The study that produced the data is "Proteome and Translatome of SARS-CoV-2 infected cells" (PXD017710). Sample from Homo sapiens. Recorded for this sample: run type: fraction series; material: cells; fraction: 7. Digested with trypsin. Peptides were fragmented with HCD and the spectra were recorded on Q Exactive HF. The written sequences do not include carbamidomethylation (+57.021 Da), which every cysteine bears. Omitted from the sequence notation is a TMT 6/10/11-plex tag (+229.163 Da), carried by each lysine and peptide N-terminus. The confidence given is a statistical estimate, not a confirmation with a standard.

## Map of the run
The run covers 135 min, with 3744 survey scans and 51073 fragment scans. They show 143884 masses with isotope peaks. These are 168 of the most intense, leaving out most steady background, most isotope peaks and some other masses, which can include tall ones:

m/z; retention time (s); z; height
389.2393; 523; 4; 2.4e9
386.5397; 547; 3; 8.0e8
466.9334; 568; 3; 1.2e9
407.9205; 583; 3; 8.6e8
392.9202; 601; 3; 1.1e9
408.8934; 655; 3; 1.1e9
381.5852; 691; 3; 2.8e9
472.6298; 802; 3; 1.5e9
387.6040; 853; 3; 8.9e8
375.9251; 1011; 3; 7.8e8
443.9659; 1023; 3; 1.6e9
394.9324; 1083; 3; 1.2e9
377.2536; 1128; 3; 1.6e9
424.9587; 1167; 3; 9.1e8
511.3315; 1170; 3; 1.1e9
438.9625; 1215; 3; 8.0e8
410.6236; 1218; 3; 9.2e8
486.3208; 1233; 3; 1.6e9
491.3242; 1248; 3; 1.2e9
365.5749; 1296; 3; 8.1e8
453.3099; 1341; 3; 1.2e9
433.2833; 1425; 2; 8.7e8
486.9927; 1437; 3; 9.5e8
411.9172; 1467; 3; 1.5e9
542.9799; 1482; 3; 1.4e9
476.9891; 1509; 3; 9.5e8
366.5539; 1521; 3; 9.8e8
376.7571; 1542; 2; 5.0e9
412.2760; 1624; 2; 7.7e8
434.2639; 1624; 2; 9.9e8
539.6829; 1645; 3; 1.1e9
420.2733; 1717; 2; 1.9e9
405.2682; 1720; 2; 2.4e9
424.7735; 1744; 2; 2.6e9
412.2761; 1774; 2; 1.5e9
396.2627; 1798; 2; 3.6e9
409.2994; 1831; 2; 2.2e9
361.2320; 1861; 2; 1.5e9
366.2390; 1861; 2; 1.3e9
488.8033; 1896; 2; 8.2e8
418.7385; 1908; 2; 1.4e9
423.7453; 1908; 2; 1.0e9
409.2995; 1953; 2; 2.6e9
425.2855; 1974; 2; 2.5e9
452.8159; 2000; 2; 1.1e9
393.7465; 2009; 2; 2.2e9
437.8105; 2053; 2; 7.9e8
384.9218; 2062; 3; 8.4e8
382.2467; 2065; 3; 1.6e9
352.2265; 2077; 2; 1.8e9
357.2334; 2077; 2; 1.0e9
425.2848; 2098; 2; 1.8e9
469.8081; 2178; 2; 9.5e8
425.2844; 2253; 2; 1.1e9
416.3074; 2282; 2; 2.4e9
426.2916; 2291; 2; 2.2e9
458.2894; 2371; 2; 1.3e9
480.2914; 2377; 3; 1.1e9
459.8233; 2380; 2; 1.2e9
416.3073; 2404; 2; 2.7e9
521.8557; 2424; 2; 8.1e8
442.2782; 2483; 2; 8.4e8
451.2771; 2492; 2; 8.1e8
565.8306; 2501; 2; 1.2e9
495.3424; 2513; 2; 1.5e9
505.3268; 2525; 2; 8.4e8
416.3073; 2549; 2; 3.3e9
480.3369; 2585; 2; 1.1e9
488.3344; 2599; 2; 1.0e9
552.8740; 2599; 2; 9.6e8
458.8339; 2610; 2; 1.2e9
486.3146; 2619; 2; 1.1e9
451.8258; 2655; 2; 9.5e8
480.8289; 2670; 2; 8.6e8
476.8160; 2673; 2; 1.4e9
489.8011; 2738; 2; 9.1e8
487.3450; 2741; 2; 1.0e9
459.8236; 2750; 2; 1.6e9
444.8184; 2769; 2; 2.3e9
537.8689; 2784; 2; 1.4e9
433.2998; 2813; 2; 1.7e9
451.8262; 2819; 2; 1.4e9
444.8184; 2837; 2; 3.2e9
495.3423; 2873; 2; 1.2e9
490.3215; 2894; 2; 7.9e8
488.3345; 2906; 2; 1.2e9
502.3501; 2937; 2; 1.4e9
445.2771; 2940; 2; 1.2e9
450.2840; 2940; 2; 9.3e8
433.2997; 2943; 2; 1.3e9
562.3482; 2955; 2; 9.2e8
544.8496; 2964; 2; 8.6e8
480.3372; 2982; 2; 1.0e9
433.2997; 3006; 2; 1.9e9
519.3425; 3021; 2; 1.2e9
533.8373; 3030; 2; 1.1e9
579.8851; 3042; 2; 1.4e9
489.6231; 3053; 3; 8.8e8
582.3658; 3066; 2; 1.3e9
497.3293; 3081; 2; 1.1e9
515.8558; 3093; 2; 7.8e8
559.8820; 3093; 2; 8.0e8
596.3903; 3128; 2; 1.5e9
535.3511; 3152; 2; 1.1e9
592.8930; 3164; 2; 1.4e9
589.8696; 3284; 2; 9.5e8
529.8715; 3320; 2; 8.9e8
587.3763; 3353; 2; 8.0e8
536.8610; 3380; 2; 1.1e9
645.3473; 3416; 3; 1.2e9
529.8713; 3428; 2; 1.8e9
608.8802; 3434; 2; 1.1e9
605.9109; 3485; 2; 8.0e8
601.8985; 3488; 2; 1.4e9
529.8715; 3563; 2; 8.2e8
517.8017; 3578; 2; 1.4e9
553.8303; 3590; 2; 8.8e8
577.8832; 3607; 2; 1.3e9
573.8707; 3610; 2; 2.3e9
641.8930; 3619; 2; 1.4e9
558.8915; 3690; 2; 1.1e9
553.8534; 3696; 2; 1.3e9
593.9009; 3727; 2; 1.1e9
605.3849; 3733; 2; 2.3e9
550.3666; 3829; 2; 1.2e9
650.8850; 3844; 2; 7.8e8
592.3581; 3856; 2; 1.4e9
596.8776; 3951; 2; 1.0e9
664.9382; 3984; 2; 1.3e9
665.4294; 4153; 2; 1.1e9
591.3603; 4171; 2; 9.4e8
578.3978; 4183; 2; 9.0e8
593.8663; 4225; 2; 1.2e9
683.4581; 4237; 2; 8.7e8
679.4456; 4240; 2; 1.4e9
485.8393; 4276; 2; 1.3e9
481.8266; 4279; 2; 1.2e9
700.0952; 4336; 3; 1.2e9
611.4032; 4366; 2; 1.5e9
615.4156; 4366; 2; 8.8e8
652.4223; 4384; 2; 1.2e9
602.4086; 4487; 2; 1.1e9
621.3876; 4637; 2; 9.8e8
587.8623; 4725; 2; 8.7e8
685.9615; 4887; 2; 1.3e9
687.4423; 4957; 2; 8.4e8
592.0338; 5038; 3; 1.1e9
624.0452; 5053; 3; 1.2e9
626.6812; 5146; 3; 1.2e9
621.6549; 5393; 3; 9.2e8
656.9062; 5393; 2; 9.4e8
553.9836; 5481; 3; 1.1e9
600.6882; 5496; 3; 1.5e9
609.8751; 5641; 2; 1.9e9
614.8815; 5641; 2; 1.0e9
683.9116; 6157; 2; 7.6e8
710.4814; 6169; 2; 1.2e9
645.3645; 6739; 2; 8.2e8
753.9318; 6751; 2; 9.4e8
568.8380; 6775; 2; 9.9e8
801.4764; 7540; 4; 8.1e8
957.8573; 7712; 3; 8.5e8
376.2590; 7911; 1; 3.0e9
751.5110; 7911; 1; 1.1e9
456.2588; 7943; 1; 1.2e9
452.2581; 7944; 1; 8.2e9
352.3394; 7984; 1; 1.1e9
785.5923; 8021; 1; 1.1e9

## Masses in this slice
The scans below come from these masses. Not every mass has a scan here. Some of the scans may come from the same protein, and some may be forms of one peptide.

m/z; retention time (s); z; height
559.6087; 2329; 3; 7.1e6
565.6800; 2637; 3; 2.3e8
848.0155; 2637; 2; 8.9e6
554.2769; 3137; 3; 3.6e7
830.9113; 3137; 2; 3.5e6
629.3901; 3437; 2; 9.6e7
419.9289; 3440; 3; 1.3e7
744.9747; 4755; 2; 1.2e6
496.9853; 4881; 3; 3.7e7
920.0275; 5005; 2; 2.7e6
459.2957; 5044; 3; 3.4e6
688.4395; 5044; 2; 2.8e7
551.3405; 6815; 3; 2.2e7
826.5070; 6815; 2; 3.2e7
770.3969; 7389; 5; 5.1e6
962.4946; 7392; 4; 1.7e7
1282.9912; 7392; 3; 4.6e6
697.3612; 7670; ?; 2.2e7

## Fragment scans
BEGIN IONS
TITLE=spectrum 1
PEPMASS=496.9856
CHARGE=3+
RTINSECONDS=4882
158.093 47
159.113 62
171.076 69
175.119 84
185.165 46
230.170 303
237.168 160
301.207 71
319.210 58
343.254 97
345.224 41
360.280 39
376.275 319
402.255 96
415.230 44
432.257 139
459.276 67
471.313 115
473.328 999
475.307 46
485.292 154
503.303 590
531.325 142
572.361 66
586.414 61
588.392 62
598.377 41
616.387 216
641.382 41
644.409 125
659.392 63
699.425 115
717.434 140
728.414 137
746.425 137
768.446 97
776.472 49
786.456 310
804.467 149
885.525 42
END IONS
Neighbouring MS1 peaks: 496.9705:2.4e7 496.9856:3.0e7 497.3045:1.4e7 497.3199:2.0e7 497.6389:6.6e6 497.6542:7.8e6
Candidate: ATTITSVLPK (0.99)
From: Carbamoyl-phosphate synthase [ammonia], mitochondrial (CPS1, P31327)
Labelled peaks:
mz,ion
473.328,y2
503.303,b3
376.275,y1
786.456,b6-H2O
230.170,whole tag
616.387,b4
237.168,y2++
485.292,b3-H2O
804.467,b6
717.434,b5
699.425,b5-H2O
402.255,b2
301.207,b1
588.392,a4
586.414,y3
776.472,a6
475.307,a3
885.525,b7-H2O
598.377,b4-H2O

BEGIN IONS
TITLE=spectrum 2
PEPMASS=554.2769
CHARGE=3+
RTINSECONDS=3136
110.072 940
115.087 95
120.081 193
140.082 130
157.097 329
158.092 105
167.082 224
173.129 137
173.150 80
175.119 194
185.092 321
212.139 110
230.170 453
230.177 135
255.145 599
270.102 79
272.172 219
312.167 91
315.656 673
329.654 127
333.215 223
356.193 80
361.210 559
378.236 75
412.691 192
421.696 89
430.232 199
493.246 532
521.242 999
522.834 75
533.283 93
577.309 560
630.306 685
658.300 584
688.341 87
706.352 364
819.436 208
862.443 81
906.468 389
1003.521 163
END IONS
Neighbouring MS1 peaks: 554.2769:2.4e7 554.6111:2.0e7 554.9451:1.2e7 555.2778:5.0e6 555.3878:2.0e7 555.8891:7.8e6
Candidate: MCHPSIEGFTPR (0.99)
From: Carbamoyl-phosphate synthase [ammonia], mitochondrial (CPS1, P31327)
Labelled peaks:
mz,ion
521.242,b2
110.072,imm H
630.306,a3
255.145,y2-NH3
658.300,b3
577.309,y5
361.210,b1
493.246,a2
230.170,whole tag
906.468,y8
706.352,y6
157.097,PS-CO internal
185.092,PS internal
167.082,PS-H2O internal
333.215,a1
272.172,y2
819.436,y7
175.119,y1
120.081,imm F
412.691,b5-H2O++
1003.521,y9
329.654,b3++
158.092,y1-NH3
421.696,b5++
688.341,y6-H2O
356.193,y3-NH3

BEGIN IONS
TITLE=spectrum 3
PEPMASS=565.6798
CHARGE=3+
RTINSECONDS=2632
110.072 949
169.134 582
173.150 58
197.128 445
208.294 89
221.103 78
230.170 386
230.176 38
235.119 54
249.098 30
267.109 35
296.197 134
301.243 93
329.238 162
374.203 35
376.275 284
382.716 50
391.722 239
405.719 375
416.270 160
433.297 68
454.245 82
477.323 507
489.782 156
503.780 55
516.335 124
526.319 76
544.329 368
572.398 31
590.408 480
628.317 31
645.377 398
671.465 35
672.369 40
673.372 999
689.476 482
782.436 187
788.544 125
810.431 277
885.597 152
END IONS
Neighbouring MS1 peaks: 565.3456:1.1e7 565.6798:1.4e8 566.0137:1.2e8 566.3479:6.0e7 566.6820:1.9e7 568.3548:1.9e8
Candidate: VSQEHPVVLTK (0.99)
From: Carbamoyl-phosphate synthase [ammonia], mitochondrial (CPS1, P31327)
Labelled peaks:
mz,ion
673.372,b4
110.072,imm H
169.134,PV-CO internal
477.323,y2
689.476,y4
590.408,y3
197.128,PV internal
645.377,a4
230.170,whole tag
405.719,b5++
544.329,b3
376.275,y1
810.431,b5
782.436,a5
329.238,b1
416.270,b2
885.597,y6
296.197,PVV internal
788.544,y5
516.335,a3
301.243,a1
454.245,b6++
526.319,b3-H2O
503.780,b7++
235.119,HP internal
267.109,EH internal
671.465,y4-H2O
572.398,y3-H2O
249.098,EH-H2O internal

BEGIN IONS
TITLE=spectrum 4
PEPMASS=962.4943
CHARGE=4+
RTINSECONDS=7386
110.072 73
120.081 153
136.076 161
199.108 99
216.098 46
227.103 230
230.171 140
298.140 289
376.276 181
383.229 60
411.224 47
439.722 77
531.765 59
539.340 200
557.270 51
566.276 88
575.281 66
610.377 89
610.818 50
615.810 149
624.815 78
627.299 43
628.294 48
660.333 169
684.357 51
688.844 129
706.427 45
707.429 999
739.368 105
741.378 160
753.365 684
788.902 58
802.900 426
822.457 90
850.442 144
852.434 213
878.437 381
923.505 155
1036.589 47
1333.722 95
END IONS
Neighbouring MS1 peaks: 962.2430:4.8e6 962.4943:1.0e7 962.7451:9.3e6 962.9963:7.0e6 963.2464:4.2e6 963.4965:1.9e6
Candidate: GYSFGHPSSVAGEVVFNTGLGGYPEAITDPAYK via the M+1 peak (0.98)
From: Carbamoyl-phosphate synthase [ammonia], mitochondrial (CPS1, P31327)
Labelled peaks:
mz,ion
707.429,y4
753.365,b13++
802.900,b14++
878.437,b6
298.140,PEA internal
227.103,PE internal
852.434,b15++
539.340,y2
376.276,y1
660.333,b11++
136.076,imm Y
741.378,b5
923.505,y6
120.081,imm F
615.810,b10-H2O++
850.442,a6
230.171,whole tag
688.844,b12++
199.108,PE-CO internal
1333.722,y10
822.457,y5
610.377,y3
566.276,b9-H2O++
624.815,b10++
439.722,b6++
110.072,imm H
575.281,b9++
531.765,b8++
684.357,b4
1036.589,y7
411.224,PEAI internal
216.098,NT internal
627.299,PEAITD internal

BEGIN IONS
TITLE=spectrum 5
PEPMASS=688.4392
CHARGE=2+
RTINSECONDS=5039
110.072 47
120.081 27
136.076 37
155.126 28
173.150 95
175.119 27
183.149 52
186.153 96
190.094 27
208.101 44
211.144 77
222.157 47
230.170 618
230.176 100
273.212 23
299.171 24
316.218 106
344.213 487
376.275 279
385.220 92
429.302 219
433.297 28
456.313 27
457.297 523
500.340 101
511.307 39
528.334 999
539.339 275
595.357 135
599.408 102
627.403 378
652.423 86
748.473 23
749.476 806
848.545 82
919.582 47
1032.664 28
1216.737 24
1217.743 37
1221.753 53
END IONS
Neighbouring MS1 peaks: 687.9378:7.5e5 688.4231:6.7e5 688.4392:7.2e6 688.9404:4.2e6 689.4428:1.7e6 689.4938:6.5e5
Candidate: NLAVPLYK (0.99)
From: Carbamoyl-phosphate synthase [ammonia], mitochondrial (CPS1, P31327)
Labelled peaks:
mz,ion
528.334,b3
749.476,y4
230.170,whole tag
457.297,b2
344.213,b1
627.403,b4
376.275,y1
539.339,y2
429.302,a2
316.218,a1
599.408,a4
500.340,a3
652.423,y3
848.545,y5
211.144,PL internal
183.149,PL-CO internal
919.582,y6
511.307,b3-NH3
136.076,imm Y
1032.664,y7

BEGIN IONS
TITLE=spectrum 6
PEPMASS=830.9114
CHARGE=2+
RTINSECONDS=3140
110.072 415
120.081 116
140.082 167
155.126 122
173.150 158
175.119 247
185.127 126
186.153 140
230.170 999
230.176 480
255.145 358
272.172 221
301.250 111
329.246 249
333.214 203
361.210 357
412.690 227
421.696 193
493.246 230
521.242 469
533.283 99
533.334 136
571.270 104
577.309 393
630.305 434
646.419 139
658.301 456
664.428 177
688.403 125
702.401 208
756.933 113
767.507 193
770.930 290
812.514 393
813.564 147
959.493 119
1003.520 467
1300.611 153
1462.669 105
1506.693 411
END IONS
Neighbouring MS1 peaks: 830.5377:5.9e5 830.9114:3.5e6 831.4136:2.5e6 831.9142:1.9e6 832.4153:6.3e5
The same neutral mass as scan 2, at another charge and at about the same time. Recurring here: that scan's b1, b2, b3, y1, y2, y5 and y9.
Candidate: MCHPSIEGFTPR (0.99)
From: Carbamoyl-phosphate synthase [ammonia], mitochondrial (CPS1, P31327)
Labelled peaks:
mz,ion
230.170,whole tag
521.242,b2
1003.520,y9
658.301,b3
630.305,a3
110.072,imm H
577.309,y5
255.145,y2-NH3
361.210,b1
175.119,y1
493.246,a2
272.172,y2
333.214,a1
1300.611,y11
120.081,imm F
571.270,b8++

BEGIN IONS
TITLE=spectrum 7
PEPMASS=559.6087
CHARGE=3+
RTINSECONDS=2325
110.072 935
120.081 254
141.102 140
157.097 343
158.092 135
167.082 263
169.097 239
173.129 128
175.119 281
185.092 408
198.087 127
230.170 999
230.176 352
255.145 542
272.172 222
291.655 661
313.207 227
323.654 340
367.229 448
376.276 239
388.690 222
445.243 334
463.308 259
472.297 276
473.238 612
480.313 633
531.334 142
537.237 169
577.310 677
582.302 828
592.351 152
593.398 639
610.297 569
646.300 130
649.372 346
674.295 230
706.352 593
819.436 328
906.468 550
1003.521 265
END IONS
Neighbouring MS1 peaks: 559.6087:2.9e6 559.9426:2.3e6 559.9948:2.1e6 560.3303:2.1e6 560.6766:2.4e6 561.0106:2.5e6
Against scan 2, this peptide measures about 16.00 Da heavier. Shared peaks include that scan's y1, y2, y5, y6, y7, y8 and y9. Shifted by that mass: that scan's b2 to 537.237, b3 to 674.295.
Candidate: M(ox)CHPSIEGFTPR (0.99)
From: Carbamoyl-phosphate synthase [ammonia], mitochondrial (CPS1, P31327)
Labelled peaks:
mz,ion
230.170,whole tag
110.072,imm H
577.310,y5
473.238,b2-CH4SO
706.352,y6
610.297,b3-CH4SO
906.468,y8
255.145,y2-NH3
819.436,y7
175.119,y1
1003.521,y9
120.081,imm F
674.295,b3
272.172,y2
537.237,b2
158.092,y1-NH3
646.300,a3

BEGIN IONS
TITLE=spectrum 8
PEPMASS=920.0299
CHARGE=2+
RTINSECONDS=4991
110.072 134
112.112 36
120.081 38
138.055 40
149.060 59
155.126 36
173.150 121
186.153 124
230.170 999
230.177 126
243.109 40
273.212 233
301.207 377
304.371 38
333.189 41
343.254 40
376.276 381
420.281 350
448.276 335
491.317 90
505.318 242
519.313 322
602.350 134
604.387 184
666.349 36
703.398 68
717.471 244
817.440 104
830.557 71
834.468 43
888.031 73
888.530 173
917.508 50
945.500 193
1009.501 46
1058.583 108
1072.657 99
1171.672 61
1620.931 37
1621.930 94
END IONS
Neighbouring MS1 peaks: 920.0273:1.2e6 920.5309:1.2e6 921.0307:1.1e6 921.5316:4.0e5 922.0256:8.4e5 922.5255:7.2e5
Candidate: AFAM(ox)TNQILVEK (0.99)
From: Carbamoyl-phosphate synthase [ammonia], mitochondrial (CPS1, P31327)
Labelled peaks:
mz,ion
230.170,whole tag
376.276,y1
301.207,b1
420.281,a2
448.276,b2
519.313,b3
717.471,y4
505.318,y2
273.212,a1
945.500,b7-CH4SO
604.387,y3
602.350,b4-CH4SO
1058.583,b8-CH4SO
817.440,b6-CH4SO
1072.657,y7
491.317,a3
888.031,parent-CH4SO++
830.557,y5
703.398,b5-CH4SO
1171.672,b9-CH4SO
1009.501,b7
243.109,NQ internal
120.081,imm F
666.349,b4

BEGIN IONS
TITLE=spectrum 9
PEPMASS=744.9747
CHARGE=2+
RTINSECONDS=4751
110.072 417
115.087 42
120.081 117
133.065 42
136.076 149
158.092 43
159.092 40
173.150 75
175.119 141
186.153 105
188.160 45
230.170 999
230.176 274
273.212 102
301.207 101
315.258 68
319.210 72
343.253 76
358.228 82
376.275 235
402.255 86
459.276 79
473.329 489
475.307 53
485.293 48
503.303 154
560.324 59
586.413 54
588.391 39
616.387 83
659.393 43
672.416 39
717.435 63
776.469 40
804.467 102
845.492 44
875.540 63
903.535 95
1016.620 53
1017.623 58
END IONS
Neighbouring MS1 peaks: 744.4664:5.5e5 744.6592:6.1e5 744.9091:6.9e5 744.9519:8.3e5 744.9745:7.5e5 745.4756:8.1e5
The same neutral mass as scan 1, at another charge, but 2 min earlier. Recurring here: that scan's b2, b3, b4, b5, b6, y1, y2 and y3.
Candidate: ATTITSVLPK (0.99)
From: Carbamoyl-phosphate synthase [ammonia], mitochondrial (CPS1, P31327)
Labelled peaks:
mz,ion
230.170,whole tag
473.329,y2
376.275,y1
503.303,b3
804.467,b6
273.212,a1
301.207,b1
903.535,b7
402.255,b2
616.387,b4
717.435,b5
875.540,a7
1017.623,b8 iso1
586.413,y3
475.307,a3
1016.620,b8
485.293,b3-H2O
776.469,a6
588.391,a4

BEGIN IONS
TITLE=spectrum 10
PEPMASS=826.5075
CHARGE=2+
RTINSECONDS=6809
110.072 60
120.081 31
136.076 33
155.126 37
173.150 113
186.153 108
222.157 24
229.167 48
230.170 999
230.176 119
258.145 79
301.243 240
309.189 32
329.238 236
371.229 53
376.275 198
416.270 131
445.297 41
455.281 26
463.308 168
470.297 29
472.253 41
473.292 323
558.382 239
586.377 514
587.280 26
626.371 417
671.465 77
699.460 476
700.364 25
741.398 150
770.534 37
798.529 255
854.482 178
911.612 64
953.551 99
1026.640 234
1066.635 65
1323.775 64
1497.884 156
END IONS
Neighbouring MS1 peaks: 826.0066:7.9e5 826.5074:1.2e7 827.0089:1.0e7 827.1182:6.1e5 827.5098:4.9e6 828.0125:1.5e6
Candidate: VSGLLVLDYSK (0.99)
From: Carbamoyl-phosphate synthase [ammonia], mitochondrial (CPS1, P31327)
Labelled peaks:
mz,ion
230.170,whole tag
586.377,b4
699.460,b5
626.371,y3
473.292,b3
798.529,b6
301.243,a1
558.382,a4
329.238,b1
1026.640,b8
376.275,y1
854.482,y5
463.308,y2
741.398,y4
416.270,b2
953.551,y6
258.145,SGL internal
671.465,a5
1066.635,y7
1323.775,y10
911.612,b7
371.229,SGLL internal
445.297,a3
770.534,a6
136.076,imm Y
455.281,b3-H2O

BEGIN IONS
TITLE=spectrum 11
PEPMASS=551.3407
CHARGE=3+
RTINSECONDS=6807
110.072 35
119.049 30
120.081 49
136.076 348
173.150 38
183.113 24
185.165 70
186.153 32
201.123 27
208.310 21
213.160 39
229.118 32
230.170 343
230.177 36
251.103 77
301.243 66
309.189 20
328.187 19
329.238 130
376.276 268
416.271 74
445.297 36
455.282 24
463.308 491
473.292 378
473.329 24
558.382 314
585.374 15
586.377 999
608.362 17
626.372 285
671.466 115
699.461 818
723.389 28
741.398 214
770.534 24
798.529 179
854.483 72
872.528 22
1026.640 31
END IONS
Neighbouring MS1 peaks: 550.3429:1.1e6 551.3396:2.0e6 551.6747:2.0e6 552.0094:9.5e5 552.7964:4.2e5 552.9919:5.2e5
The same neutral mass as scan 10, at another charge and at about the same time. Recurring here: that scan's b5, b6, b8, y1, y2, y3, y4 and y5.
Candidate: VSGLLVLDYSK (0.99)
From: Carbamoyl-phosphate synthase [ammonia], mitochondrial (CPS1, P31327)
Labelled peaks:
mz,ion
586.377,b4
699.461,b5
463.308,y2
473.292,b3
136.076,imm Y
230.170,whole tag
558.382,a4
626.372,y3
376.276,y1
741.398,y4
798.529,b6
329.238,b1
671.466,a5
251.103,YS internal
416.271,b2
854.483,y5
185.165,LV-CO internal
301.243,a1
213.160,LV internal
445.297,a3
229.118,LD internal
1026.640,b8
723.389,y4-H2O
201.123,LD-CO internal
455.282,b3-H2O
770.534,a6
328.187,VLD internal
608.362,y3-H2O

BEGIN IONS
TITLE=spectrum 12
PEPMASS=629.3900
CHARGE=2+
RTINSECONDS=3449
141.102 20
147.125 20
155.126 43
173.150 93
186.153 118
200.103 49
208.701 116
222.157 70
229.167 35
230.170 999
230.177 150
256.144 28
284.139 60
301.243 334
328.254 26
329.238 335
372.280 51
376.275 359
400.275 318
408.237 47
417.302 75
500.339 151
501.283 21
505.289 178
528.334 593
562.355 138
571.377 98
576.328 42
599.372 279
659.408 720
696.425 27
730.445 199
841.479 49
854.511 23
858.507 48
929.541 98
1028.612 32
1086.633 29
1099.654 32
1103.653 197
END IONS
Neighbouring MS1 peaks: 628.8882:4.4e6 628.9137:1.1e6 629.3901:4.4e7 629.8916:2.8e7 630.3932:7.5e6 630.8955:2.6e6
Candidate: VAQAPWK (0.99)
From: Carbamoyl-phosphate synthase [ammonia], mitochondrial (CPS1, P31327)
Labelled peaks:
mz,ion
230.170,whole tag
659.408,y3
528.334,b3
376.275,y1
329.238,b1
301.243,a1
400.275,b2
599.372,b4
730.445,y4
500.339,a3
562.355,y2
929.541,y6
571.377,a4
284.139,PW internal
372.280,a2
200.103,AQ internal
841.479,y5-NH3
858.507,y5
256.144,PW-CO internal
696.425,b5

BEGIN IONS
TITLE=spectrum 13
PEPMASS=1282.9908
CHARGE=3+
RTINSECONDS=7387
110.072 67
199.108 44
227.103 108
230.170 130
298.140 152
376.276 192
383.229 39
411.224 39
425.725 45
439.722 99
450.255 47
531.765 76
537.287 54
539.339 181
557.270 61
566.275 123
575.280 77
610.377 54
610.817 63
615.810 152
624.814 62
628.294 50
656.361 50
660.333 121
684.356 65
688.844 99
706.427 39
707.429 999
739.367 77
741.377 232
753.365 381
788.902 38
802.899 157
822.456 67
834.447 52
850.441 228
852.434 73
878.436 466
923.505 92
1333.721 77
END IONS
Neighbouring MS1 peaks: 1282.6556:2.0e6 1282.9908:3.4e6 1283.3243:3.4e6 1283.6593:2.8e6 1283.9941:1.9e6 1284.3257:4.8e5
Candidate: GYSFGHPSSVAGEVVFNTGLGGYPEAITDPAYK via the M+1 peak (0.98)
From: Carbamoyl-phosphate synthase [ammonia], mitochondrial (CPS1, P31327)
Labelled peaks:
mz,ion
707.429,y4
878.436,b6
753.365,b13++
741.377,b5
850.441,a6
376.276,y1
539.339,y2
802.899,b14++
298.140,PEA internal
615.810,b10-H2O++
230.170,whole tag
566.275,b9-H2O++
660.333,b11++
227.103,PE internal
688.844,b12++
439.722,b6++
923.505,y6
575.280,b9++
1333.721,y10
531.765,b8++
852.434,b15++
110.072,imm H
822.456,y5
684.356,b4
624.814,b10++
610.377,y3
537.287,b3
656.361,a4
450.255,b2
199.108,PE-CO internal
411.224,PEAI internal

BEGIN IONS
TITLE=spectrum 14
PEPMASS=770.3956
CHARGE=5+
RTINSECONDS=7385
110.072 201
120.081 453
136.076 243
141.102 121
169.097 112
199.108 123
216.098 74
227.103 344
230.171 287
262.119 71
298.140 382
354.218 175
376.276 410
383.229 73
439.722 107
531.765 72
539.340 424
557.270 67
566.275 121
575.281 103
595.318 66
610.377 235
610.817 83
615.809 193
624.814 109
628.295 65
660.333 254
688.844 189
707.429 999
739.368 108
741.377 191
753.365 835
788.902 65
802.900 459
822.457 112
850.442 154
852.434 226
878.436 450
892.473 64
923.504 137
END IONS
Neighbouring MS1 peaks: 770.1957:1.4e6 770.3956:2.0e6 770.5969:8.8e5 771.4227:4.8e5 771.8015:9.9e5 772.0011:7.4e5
Candidate: GYSFGHPSSVAGEVVFNTGLGGYPEAITDPAYK via the M+2 peak (0.95) / GYSFGHPSSVAGEVVFN(deam)TGLGGYPEAITDPAYK via the M+1 peak (0.05)
The extra dalton could be deamidation or an isotope peak.
From: Carbamoyl-phosphate synthase [ammonia], mitochondrial (CPS1, P31327)
Labelled peaks (best match):
mz,ion
707.429,y4
753.365,b13++
802.900,b14++
120.081,imm F
878.436,b6
539.340,y2
376.276,y1
298.140,PEA internal
227.103,PE internal
230.171,whole tag
660.333,b11++
136.076,imm Y
610.377,y3
852.434,b15++
110.072,imm H
615.809,b10-H2O++
741.377,b5
688.844,b12++
354.218,y4++
850.442,a6
923.504,y6
199.108,PE-CO internal
566.275,b9-H2O++
141.102,PA-CO internal
169.097,PA internal
822.457,y5
624.814,b10++
439.722,b6++
575.281,b9++
216.098,NT internal
531.765,b8++
262.119,FN internal

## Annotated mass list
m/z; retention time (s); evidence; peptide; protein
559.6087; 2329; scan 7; M(ox)CHPSIEGFTPR; CPS1
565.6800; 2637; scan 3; VSQEHPVVLTK; CPS1
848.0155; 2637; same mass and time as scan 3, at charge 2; VSQEHPVVLTK; CPS1
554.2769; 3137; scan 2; MCHPSIEGFTPR; CPS1
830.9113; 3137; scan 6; MCHPSIEGFTPR; CPS1
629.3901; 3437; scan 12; VAQAPWK; CPS1
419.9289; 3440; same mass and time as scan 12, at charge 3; VAQAPWK; CPS1
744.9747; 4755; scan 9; ATTITSVLPK; CPS1
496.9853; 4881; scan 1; ATTITSVLPK; CPS1
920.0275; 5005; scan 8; AFAM(ox)TNQILVEK; CPS1
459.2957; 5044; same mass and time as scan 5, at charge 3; NLAVPLYK; CPS1
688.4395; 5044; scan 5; NLAVPLYK; CPS1
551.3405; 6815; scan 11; VSGLLVLDYSK; CPS1
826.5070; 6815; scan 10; VSGLLVLDYSK; CPS1
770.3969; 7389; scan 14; GYSFGHPSSVAGEVVFNTGLGGYPEAITDPAYK via the M+2 peak; CPS1
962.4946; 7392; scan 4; GYSFGHPSSVAGEVVFNTGLGGYPEAITDPAYK via the M+1 peak; CPS1
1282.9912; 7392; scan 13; GYSFGHPSSVAGEVVFNTGLGGYPEAITDPAYK via the M+1 peak; CPS1
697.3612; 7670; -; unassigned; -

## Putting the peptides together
- Scans 1, 2, 3, 4, 5, 6, 7, 8, 9, 10, 11, 12, 13 and 14: 8 peptides of Carbamoyl-phosphate synthase [ammonia], mitochondrial (CPS1, P31327). These scans cover residues 58-90, 128-138, 403-412, 613-624, 815-826, 1063-1070, 1101-1107 and 1158-1168 of its 1500 residues.